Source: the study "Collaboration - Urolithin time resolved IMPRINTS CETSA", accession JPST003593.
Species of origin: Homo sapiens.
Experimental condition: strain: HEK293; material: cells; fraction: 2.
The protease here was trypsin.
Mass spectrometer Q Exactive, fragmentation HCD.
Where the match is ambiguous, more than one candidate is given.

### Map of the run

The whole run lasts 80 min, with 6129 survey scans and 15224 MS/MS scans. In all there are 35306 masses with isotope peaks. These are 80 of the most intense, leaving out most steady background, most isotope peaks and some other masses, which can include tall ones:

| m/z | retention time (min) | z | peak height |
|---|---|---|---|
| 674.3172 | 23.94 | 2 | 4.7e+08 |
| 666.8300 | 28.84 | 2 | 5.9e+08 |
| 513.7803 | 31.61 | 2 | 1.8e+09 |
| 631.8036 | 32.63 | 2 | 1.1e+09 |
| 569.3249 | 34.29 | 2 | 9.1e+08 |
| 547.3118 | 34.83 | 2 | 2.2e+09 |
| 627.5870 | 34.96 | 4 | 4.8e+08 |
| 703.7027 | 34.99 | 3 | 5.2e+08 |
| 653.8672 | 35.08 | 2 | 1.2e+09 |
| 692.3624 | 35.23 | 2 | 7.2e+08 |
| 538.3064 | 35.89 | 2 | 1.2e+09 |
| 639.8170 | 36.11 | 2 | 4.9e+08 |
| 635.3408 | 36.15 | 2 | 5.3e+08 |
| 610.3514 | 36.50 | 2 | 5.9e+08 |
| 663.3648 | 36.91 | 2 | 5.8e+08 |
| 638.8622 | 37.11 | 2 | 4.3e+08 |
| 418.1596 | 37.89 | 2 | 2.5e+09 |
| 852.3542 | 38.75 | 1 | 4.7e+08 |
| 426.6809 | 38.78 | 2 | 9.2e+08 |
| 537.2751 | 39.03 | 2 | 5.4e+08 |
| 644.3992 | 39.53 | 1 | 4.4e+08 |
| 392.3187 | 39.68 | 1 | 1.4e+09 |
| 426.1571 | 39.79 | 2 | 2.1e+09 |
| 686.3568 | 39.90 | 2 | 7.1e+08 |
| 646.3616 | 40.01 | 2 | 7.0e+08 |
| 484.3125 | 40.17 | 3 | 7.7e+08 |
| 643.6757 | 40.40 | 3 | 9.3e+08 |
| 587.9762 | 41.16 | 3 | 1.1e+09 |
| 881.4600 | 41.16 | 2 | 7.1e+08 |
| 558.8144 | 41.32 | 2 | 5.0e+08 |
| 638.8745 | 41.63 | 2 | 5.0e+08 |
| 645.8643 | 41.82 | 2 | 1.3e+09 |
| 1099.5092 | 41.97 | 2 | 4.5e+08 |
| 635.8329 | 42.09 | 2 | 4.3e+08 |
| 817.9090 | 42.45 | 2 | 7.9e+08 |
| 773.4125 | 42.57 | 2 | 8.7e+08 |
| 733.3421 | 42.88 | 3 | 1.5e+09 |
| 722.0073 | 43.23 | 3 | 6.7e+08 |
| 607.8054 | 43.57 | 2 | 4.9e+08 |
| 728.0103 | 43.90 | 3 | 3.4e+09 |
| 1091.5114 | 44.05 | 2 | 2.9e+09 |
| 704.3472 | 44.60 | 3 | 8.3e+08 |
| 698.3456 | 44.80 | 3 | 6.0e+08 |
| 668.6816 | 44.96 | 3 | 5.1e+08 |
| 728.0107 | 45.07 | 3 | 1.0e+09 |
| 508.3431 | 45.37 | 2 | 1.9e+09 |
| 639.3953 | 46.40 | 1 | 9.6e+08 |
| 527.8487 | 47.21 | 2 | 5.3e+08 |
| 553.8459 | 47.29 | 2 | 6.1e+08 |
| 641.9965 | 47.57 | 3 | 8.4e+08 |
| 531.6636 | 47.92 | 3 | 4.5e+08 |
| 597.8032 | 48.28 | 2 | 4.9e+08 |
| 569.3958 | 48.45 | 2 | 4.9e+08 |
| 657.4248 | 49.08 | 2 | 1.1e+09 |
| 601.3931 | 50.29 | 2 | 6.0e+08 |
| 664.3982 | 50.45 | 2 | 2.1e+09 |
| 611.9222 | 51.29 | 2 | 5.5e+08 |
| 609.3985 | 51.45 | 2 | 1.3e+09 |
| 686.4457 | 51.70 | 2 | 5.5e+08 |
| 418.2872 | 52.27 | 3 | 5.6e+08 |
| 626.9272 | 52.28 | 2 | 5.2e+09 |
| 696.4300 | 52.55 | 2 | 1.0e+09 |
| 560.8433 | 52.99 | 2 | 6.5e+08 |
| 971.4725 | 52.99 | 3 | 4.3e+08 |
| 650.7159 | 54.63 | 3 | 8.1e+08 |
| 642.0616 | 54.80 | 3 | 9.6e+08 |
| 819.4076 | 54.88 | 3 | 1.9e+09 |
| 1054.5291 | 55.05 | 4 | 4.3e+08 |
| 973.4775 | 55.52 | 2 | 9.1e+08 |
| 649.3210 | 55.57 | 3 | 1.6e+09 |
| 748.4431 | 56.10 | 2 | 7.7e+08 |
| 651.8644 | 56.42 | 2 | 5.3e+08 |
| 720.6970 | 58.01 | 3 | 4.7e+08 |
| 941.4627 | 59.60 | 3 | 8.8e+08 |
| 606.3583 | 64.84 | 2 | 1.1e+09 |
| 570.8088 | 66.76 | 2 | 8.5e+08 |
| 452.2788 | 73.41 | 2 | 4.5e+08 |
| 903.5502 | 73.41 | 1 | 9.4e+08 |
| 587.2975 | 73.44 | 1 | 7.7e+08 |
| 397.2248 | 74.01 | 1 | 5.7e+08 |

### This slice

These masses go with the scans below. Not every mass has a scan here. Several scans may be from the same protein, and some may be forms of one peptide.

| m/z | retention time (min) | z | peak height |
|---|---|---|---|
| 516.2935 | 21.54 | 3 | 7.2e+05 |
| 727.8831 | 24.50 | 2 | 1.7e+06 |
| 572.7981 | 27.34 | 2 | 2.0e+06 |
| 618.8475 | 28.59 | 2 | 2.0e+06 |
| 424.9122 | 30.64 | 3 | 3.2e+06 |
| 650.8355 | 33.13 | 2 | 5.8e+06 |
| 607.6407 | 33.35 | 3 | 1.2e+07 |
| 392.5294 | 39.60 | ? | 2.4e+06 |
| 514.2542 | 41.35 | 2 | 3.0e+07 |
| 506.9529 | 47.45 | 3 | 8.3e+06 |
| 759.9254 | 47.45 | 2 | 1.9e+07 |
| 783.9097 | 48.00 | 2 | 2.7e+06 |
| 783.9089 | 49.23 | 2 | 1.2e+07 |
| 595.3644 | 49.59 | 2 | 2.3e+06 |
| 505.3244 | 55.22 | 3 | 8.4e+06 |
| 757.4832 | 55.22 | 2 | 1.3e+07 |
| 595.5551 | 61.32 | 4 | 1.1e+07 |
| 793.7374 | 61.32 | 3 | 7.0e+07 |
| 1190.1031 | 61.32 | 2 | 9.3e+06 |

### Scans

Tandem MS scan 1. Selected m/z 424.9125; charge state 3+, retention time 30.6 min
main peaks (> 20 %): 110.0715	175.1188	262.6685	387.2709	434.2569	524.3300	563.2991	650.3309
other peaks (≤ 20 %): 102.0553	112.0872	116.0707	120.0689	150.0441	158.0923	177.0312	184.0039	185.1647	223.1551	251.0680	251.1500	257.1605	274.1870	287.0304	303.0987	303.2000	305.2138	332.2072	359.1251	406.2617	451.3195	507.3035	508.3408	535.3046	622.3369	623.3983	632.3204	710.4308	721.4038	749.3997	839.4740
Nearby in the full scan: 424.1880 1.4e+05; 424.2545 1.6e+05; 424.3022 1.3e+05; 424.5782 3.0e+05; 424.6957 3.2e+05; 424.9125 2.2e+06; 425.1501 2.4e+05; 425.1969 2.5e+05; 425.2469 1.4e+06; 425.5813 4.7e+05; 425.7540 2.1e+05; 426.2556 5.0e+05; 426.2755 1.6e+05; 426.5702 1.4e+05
Candidate peptides: {"[TMTpro]-EESVHLVR": 0.99}
Peak assignments: 175.12 is y1, 274.19 is y2, 387.27 is y3, 524.33 is y4, 262.67 is y4(2+), 623.40 is y5, 710.43 is y6, 839.47 is y7, 434.26 is b1, 563.30 is b2, 650.33 is b3, 749.40 is b4, 158.09 is y1-17, 257.16 is y2-17, 507.30 is y4-17, 632.32 is b3-18, 406.26 is a1, 535.30 is a2, 622.34 is a3, 721.40 is a4, 223.16 is internal HL-28, 251.15 is internal HL, 102.06 is imm E, 110.07 is imm H, 112.09 is imm R-17, 305.21 is intact tag

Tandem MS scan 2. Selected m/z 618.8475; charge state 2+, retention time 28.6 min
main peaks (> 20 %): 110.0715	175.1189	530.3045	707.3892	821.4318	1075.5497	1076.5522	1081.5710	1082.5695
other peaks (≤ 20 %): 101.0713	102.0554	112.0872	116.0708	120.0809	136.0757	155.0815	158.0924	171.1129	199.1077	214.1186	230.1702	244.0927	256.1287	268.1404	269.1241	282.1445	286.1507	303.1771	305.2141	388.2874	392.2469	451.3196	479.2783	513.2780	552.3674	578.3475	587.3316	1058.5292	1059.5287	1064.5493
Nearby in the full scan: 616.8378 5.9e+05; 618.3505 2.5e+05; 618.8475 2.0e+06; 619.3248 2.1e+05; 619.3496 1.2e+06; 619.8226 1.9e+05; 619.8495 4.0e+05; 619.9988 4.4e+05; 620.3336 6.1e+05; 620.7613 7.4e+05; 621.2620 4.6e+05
Candidate peptides: {"[TMTpro]-SSVENIQR": 0.99}
Peak assignments: 175.12 is y1, 303.18 is y2, 530.30 is y4, 392.25 is b1, 479.28 is b2, 578.35 is b3, 707.39 is b4, 821.43 is b5, 158.09 is y1-17, 286.15 is y2-17, 513.28 is y4-17, 101.07 is imm Q, 102.06 is imm E, 112.09 is imm R-17, 305.21 is intact tag

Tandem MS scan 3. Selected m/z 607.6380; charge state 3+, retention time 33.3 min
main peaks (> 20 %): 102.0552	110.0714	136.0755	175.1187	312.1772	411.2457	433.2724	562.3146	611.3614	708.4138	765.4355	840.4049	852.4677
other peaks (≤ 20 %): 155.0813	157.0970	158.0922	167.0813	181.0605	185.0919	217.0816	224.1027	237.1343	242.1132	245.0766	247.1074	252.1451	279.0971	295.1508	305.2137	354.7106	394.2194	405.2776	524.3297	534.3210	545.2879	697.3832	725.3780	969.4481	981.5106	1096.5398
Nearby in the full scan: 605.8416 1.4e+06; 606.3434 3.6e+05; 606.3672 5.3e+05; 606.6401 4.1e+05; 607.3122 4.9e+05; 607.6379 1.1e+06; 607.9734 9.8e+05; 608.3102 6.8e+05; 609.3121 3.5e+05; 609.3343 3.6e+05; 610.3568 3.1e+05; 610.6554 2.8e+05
Candidate peptides: {"[TMTpro]-QEYDESGPSIVHR": 0.90}
Peak assignments: 175.12 is y1, 312.18 is y2, 411.25 is y3, 524.33 is y4, 611.36 is y5, 708.41 is y6, 354.71 is y6(2+), 765.44 is y7, 852.47 is y8, 981.51 is y9, 1096.54 is y10, 433.27 is b1, 562.31 is b2, 725.38 is b3, 840.40 is b4, 969.45 is b5, 158.09 is y1-17, 295.15 is y2-17, 394.22 is y3-17, 545.29 is b2-17, 405.28 is a1, 534.32 is a2, 697.38 is a3, 155.08 is internal GP, 157.10 is internal PS-28, 167.08 is internal PS-18, 185.09 is internal PS, 217.08 is internal ES, 224.10 is internal SGP-18, 237.13 is internal VH, 242.11 is internal SGP, 245.08 is internal DE, 279.10 is internal YD, 102.06 is imm E, 110.07 is imm H, 136.08 is imm Y, 305.21 is intact tag

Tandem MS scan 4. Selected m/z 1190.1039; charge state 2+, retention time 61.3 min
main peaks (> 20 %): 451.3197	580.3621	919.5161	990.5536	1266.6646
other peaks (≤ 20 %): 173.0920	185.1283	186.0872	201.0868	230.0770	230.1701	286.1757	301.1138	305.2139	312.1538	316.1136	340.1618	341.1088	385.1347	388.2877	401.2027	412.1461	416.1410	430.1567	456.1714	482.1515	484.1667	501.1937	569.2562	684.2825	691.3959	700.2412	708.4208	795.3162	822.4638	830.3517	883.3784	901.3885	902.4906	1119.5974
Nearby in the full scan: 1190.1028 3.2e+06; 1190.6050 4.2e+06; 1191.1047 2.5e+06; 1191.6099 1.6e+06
Candidate peptides: {"AEDNADTLALVFEAPNQEK[TMTpro]": 0.99}
Peak assignments: 451.32 is y1, 580.36 is y2, 708.42 is y3, 822.46 is y4, 919.52 is y5, 990.55 is y6, 1119.60 is y7, 1266.66 is y8, 201.09 is b2, 316.11 is b3, 430.16 is b4, 501.19 is b5, 830.35 is b8, 901.39 is b9, 691.40 is y3-17, 902.49 is y5-17, 412.15 is b4-18, 484.17 is b5-17, 700.24 is b7-17, 883.38 is b9-18, 173.09 is a2, 185.13 is internal LA, 186.09 is internal NA, 230.08 is internal DN, 286.18 is internal TLA, 301.11 is internal DNA, 340.16 is internal PNQ, 401.20 is internal ADTL, 416.14 is internal DNAD, 305.21 is intact tag

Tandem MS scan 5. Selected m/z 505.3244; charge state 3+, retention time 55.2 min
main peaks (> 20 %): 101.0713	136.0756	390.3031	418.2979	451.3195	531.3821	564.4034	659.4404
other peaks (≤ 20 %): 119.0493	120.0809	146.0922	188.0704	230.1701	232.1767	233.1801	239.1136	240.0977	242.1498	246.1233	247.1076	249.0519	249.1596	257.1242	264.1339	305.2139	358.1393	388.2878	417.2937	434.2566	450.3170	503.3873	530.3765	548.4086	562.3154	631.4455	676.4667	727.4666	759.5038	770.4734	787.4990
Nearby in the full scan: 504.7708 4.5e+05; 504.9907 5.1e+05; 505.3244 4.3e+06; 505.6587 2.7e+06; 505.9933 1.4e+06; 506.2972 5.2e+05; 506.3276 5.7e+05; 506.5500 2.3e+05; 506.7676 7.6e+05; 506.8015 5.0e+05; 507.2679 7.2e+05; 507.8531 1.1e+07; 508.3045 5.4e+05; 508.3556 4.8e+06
Candidate peptides: {"[TMTpro]-LIQQYLK[TMTpro]": 0.99}
Peak assignments: 451.32 is y1, 564.40 is y2, 727.47 is y3, 418.30 is b1, 531.38 is b2, 659.44 is b3, 787.50 is b4, 770.47 is b4-17, 390.30 is a1, 503.39 is a2, 631.45 is a3, 759.50 is a4, 242.15 is internal IQ, 257.12 is internal QQ, 101.07 is imm Q, 136.08 is imm Y, 305.21 is intact tag

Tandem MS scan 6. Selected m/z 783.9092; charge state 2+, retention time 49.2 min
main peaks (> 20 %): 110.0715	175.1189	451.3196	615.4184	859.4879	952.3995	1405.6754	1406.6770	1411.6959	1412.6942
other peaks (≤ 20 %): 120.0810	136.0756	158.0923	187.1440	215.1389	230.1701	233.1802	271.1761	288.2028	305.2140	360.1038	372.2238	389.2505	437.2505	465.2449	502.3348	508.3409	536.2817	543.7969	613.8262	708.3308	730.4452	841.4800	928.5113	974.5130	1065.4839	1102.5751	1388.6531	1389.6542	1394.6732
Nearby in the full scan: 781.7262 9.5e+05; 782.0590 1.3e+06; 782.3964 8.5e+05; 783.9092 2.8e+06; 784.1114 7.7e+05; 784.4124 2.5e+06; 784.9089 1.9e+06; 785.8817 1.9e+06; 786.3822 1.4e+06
Candidate peptides: {"[TMTpro]-C[Carbamidomethyl]AGN[Deamidated]EDIITLR": 0.99}
Peak assignments: 175.12 is y1, 288.20 is y2, 389.25 is y3, 502.33 is y4, 615.42 is y5, 730.45 is y6, 859.49 is y7, 974.51 is y8, 1102.58 is y10, 465.24 is b1, 536.28 is b2, 708.33 is b4, 952.40 is b6, 1065.48 is b7, 158.09 is y1-17, 271.18 is y2-17, 372.22 is y3-17, 841.48 is y7-18, 437.25 is a1, 187.14 is internal IT-28, 215.14 is internal IT, 360.10 is internal N[Deamidated]ED, 305.21 is intact tag

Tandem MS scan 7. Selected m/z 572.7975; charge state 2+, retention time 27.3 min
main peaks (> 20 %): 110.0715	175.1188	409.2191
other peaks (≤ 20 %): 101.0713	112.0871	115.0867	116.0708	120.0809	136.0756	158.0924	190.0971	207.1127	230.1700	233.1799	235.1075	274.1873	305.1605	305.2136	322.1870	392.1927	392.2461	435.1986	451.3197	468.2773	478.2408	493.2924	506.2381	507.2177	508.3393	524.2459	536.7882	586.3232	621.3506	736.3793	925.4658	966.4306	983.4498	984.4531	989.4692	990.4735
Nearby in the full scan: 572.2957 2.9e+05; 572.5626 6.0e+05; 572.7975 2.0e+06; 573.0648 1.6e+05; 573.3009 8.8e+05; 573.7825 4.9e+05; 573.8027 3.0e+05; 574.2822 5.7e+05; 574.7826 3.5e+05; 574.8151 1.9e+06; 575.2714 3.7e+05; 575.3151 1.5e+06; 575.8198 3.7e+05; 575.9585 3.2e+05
Candidate peptides: {"[TMTpro]-STQN[Deamidated]SFR": 0.99}
Peak assignments: 175.12 is y1, 322.19 is y2, 409.22 is y3, 524.25 is y4, 392.25 is b1, 493.29 is b2, 621.35 is b3, 736.38 is b4, 158.09 is y1-17, 305.16 is y2-17, 392.19 is y3-17, 506.24 is y4-18, 507.22 is y4-17, 207.11 is internal SF-28, 235.11 is internal SF, 101.07 is imm Q, 112.09 is imm R-17, 120.08 is imm F, 305.21 is intact tag

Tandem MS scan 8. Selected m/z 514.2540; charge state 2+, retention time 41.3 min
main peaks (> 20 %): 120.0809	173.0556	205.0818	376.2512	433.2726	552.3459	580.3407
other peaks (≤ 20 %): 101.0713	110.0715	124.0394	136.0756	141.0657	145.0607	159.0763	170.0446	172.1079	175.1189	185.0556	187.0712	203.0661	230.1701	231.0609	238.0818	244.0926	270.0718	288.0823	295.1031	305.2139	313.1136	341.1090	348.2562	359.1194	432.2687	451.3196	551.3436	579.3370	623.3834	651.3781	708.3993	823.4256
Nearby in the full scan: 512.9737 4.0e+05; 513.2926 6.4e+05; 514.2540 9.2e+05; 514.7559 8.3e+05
Candidate peptides: {"[TMTpro]-AGFAGDDA": 0.99}
Peak assignments: 205.08 is y2, 376.25 is b1, 433.27 is b2, 580.34 is b3, 651.38 is b4, 708.40 is b5, 823.43 is b6, 187.07 is y2-18, 359.12 is y4-18, 348.26 is a1, 552.35 is a3, 623.38 is a4, 145.06 is internal GD-28, 173.06 is internal GD, 203.07 is internal DD-28, 231.06 is internal DD, 244.09 is internal AGD, 288.08 is internal GDD, 120.08 is imm F, 305.21 is intact tag

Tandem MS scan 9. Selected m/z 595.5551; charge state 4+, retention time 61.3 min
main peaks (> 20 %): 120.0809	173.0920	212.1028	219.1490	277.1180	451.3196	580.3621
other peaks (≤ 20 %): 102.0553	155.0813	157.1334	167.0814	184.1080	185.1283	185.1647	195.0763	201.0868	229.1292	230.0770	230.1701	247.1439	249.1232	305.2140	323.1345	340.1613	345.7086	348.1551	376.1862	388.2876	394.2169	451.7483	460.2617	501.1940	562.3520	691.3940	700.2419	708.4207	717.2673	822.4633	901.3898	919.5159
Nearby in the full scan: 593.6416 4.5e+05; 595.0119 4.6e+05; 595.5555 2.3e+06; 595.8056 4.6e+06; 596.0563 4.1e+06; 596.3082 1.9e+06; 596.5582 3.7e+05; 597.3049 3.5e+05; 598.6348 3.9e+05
The same neutral mass as scan 4, in a different charge state and at about the same time. Recurring here: that scan's b2, b5, b9, y1, y2, y3, y4 and y5.
Candidate peptides: {"AEDNADTLALVFEAPNQEK[TMTpro]": 0.99}
Peak assignments: 451.32 is y1, 580.36 is y2, 708.42 is y3, 822.46 is y4, 919.52 is y5, 460.26 is y5(2+), 201.09 is b2, 501.19 is b5, 717.27 is b7, 901.39 is b9, 562.35 is y2-18, 691.39 is y3-17, 345.71 is y3-18(2+), 451.75 is y5-17(2+), 700.24 is b7-17, 173.09 is a2, 157.13 is internal LA-28, 184.11 is internal PN-28, 185.13 is internal LA, 212.10 is internal PN, 219.15 is internal VF-28, 230.08 is internal DN, 247.14 is internal VF, 249.12 is internal FE-28, 277.12 is internal FE, 340.16 is internal PNQ, 348.16 is internal FEA, 376.19 is internal VFE, 102.06 is imm E, 120.08 is imm F, 305.21 is intact tag

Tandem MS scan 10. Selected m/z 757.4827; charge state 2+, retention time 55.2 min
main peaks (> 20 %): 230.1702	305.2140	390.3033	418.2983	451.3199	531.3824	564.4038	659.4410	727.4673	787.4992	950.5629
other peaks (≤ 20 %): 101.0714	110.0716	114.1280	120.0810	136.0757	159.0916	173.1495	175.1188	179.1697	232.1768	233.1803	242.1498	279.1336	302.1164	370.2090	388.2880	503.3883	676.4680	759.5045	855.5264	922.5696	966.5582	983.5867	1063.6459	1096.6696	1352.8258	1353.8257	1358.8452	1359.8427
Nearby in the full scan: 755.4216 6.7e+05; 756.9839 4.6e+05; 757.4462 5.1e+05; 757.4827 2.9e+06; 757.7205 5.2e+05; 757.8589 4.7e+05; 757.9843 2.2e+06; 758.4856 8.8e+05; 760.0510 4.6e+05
The same neutral mass as scan 5, in a different charge state and at about the same time. Recurring here: that scan's b1, b2, b3, b4, y1, y2 and y3.
Candidate peptides: {"[TMTpro]-LIQQYLK[TMTpro]": 0.99}
Peak assignments: 451.32 is y1, 564.40 is y2, 727.47 is y3, 855.53 is y4, 983.59 is y5, 1096.67 is y6, 418.30 is b1, 531.38 is b2, 659.44 is b3, 787.50 is b4, 950.56 is b5, 1063.65 is b6, 966.56 is y5-17, 390.30 is a1, 503.39 is a2, 759.50 is a4, 922.57 is a5, 242.15 is internal IQ, 370.21 is internal IQQ, 101.07 is imm Q, 136.08 is imm Y, 305.21 is intact tag

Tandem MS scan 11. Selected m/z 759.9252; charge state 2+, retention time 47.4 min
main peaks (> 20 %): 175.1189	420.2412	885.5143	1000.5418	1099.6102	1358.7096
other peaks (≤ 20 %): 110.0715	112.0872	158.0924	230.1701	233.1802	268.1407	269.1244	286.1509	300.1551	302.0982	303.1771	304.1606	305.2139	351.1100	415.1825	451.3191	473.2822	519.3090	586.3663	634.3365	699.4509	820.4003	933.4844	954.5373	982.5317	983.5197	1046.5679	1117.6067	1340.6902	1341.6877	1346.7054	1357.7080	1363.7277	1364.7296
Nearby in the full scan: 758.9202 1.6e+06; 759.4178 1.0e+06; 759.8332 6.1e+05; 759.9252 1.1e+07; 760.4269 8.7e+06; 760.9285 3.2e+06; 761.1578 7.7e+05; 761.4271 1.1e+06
Candidate peptides: {"[TMTpro]-DVN[Deamidated]GELIAVQR": 0.99}
Peak assignments: 175.12 is y1, 303.18 is y2, 473.28 is y4, 586.37 is y5, 699.45 is y6, 885.51 is y8, 1000.54 is y9, 1099.61 is y10, 420.24 is b1, 519.31 is b2, 634.34 is b3, 820.40 is b5, 933.48 is b6, 1046.57 is b7, 1117.61 is b8, 158.09 is y1-17, 286.15 is y2-17, 982.53 is y9-18, 983.52 is y9-17, 300.16 is internal GEL, 302.10 is internal N[Deamidated]GE, 415.18 is internal N[Deamidated]GEL, 112.09 is imm R-17, 305.21 is intact tag

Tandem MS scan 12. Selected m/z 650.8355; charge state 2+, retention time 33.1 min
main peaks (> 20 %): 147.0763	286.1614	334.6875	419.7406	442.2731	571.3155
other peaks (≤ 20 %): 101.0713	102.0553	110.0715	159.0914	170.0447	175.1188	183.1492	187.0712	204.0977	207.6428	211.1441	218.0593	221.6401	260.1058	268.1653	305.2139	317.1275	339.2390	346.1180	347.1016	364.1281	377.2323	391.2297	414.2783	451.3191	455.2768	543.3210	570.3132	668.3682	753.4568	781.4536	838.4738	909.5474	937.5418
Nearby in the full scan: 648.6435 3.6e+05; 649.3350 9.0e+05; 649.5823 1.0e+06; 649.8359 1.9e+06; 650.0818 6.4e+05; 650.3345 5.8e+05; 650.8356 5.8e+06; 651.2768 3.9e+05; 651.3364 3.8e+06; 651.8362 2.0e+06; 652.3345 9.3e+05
Candidate peptides: {"[TMTpro]-HEPIGVC[Carbamidomethyl]GQ": 0.99}
Peak assignments: 147.08 is y1, 204.10 is y2, 364.13 is y3, 442.27 is b1, 571.32 is b2, 668.37 is b3, 781.45 is b4, 391.23 is b4(2+), 838.47 is b5, 419.74 is b5(2+), 937.54 is b6, 187.07 is y2-17, 346.12 is y3-18, 347.10 is y3-17, 414.28 is a1, 543.32 is a2, 753.46 is a4, 909.55 is a6, 183.15 is internal PI-28, 211.14 is internal PI, 218.06 is internal C[Carbamidomethyl]G, 260.11 is internal VC[Carbamidomethyl], 268.17 is internal PIG, 317.13 is internal GVC[Carbamidomethyl], 101.07 is imm Q, 102.06 is imm E, 110.07 is imm H, 305.21 is intact tag

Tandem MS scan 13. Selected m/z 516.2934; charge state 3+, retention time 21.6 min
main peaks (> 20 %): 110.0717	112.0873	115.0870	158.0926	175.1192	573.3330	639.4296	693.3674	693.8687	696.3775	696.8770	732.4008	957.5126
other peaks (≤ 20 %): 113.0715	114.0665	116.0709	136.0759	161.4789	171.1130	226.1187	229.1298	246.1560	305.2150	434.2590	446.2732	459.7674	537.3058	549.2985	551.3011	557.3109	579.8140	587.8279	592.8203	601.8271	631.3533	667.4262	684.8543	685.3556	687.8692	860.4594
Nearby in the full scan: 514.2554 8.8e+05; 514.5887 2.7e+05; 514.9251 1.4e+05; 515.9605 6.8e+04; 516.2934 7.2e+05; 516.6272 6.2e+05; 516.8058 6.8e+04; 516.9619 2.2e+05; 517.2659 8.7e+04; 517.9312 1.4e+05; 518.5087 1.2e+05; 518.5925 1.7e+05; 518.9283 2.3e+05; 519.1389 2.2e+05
Candidate peptides: {"[TMTpro]-ERPQTNATVAR": 0.99}
Peak assignments: 175.12 is y1, 246.16 is y2, 446.27 is y4, 631.35 is y6, 732.40 is y7, 860.46 is y8, 957.51 is y9, 557.31 is y10(2+), 434.26 is b1, 551.30 is b7(2+), 601.83 is b8(2+), 158.09 is y1-17, 229.13 is y2-17, 573.33 is b2-17, 592.82 is b8-18(2+), 171.11 is internal VA, 226.12 is internal PQ, 112.09 is imm R-17, 305.22 is intact tag

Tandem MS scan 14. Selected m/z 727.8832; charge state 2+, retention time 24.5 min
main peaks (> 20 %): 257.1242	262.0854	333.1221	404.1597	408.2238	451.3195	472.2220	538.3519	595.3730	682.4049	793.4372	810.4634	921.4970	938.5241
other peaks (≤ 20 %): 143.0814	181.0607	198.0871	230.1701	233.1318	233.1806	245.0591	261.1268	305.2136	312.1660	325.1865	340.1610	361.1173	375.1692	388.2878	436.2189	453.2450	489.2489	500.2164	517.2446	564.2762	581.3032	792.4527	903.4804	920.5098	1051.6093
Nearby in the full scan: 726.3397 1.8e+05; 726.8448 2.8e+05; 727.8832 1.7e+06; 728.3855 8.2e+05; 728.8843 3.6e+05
Candidate peptides: {"AANM[Oxidation]LQQSGSK[TMTpro]": 0.99}
Peak assignments: 451.32 is y1, 538.35 is y2, 595.37 is y3, 682.40 is y4, 810.46 is y5, 938.52 is y6, 1051.61 is y7, 143.08 is b2, 257.12 is b3, 404.16 is b4, 517.24 is b5, 792.45 is y5-18, 793.44 is y5-17, 920.51 is y6-18, 921.50 is y6-17, 340.16 is b4-64, 453.25 is b5-64, 500.22 is b5-17, 581.30 is b6-64, 489.25 is a5, 233.13 is internal M[Oxidation]L-28, 261.13 is internal M[Oxidation]L, 262.09 is internal NM[Oxidation], 333.12 is internal ANM[Oxidation], 375.17 is internal NM[Oxidation]L, 305.21 is intact tag

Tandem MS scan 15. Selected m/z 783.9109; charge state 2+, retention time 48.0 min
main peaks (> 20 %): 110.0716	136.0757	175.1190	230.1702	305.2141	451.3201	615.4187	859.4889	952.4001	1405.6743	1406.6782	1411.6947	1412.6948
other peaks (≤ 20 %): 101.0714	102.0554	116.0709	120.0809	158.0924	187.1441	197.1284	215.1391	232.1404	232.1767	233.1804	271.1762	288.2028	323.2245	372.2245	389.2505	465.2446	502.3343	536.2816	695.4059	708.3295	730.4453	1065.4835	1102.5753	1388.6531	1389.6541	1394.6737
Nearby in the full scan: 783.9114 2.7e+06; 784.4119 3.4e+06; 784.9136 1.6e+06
Same precursor as scan 6. Shared peaks include scan 6's y1, y2, y3, y4, y5, y6, y7 and y10.
Candidate peptides: {"[TMTpro]-C[Carbamidomethyl]AGN[Deamidated]EDIITLR": 0.99}
Peak assignments: 175.12 is y1, 288.20 is y2, 389.25 is y3, 502.33 is y4, 615.42 is y5, 730.45 is y6, 859.49 is y7, 1102.58 is y10, 465.24 is b1, 536.28 is b2, 708.33 is b4, 952.40 is b6, 1065.48 is b7, 158.09 is y1-17, 271.18 is y2-17, 372.22 is y3-17, 187.14 is internal IT-28, 197.13 is internal IT-18, 215.14 is internal IT, 102.06 is imm E, 305.21 is intact tag

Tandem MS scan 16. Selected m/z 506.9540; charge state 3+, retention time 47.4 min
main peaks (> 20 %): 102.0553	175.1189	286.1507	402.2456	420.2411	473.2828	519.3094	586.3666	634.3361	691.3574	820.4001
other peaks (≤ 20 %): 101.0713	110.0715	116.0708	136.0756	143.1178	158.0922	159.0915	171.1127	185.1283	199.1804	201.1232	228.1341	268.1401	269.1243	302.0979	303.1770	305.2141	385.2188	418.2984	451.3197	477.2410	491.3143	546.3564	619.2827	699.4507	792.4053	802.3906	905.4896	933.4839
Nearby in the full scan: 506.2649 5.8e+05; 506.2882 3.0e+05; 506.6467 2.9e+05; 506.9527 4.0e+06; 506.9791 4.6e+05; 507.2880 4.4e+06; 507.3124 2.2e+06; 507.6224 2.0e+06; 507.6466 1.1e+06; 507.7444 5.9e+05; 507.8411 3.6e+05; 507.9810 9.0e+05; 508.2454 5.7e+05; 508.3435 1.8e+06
The same neutral mass as scan 11, at another charge and at about the same time. The peaks in common include scan 11's b3, b5, b6, y1, y2, y4, y5 and y6.
Candidate peptides: {"[TMTpro]-DVN[Deamidated]GELIAVQR": 0.99}
Peak assignments: 175.12 is y1, 303.18 is y2, 402.25 is y3, 473.28 is y4, 586.37 is y5, 699.45 is y6, 420.24 is b1, 519.31 is b2, 634.34 is b3, 691.36 is b4, 820.40 is b5, 933.48 is b6, 158.09 is y1-17, 286.15 is y2-17, 385.22 is y3-17, 802.39 is b5-18, 491.31 is a2, 792.41 is a5, 905.49 is a6, 143.12 is internal AV-28, 171.11 is internal AV, 185.13 is internal IA, 228.13 is internal VQ, 302.10 is internal N[Deamidated]GE, 101.07 is imm Q, 102.06 is imm E, 305.21 is intact tag

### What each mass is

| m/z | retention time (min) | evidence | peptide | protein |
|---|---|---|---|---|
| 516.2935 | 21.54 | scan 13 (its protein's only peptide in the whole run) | [TMTpro]-ERPQTNATVAR | R3HCC1 (rests on one peptide) |
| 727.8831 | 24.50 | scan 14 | AANM[Oxidation]LQQSGSK[TMTpro] | RECQL |
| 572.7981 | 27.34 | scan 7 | [TMTpro]-STQN[Deamidated]SFR | RECQL |
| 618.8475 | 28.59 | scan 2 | [TMTpro]-SSVENIQR | JUP |
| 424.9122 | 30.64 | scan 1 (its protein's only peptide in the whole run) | [TMTpro]-EESVHLVR | CLEC16A (rests on one peptide) |
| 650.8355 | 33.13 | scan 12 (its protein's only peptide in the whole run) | [TMTpro]-HEPIGVC[Carbamidomethyl]GQ | ALDH1A2 (or a close relative) (rests on one peptide) |
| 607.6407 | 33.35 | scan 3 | [TMTpro]-QEYDESGPSIVHR | ACTG1 (or a close relative) |
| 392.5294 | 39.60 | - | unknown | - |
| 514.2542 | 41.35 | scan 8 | [TMTpro]-AGFAGDDA | ACTG1 (or a close relative) |
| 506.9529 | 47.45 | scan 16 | [TMTpro]-DVN[Deamidated]GELIAVQR | RAD50 |
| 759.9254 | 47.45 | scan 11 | [TMTpro]-DVN[Deamidated]GELIAVQR | RAD50 |
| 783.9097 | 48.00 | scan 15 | [TMTpro]-C[Carbamidomethyl]AGN[Deamidated]EDIITLR | PCNA |
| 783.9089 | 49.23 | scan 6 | [TMTpro]-C[Carbamidomethyl]AGN[Deamidated]EDIITLR | PCNA |
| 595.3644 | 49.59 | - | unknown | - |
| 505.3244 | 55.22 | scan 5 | [TMTpro]-LIQQYLK[TMTpro] | RECQL |
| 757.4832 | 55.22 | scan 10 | [TMTpro]-LIQQYLK[TMTpro] | RECQL |
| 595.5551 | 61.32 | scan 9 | AEDNADTLALVFEAPNQEK[TMTpro] | PCNA |
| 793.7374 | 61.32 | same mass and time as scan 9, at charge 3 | AEDNADTLALVFEAPNQEK[TMTpro] | PCNA |
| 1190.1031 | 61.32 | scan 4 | AEDNADTLALVFEAPNQEK[TMTpro] | PCNA |

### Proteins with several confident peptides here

- Scans 3 and 8: 2 peptides of Actin, cytoplasmic 2 (ACTG1, P63261). These scans cover residues 19-26 and 360-372 of its 375 residues. Each could also come from a close relative.
- Scans 4, 6, 9 and 15: 2 peptides of Proliferating cell nuclear antigen (PCNA, P12004). These scans cover residues 81-110 of its 261 residues.
- Scans 5, 7, 10 and 14: 3 peptides of ATP-dependent DNA helicase Q1 (RECQL, P46063). These scans cover residues 550-556, 593-599 and 627-637 of its 649 residues.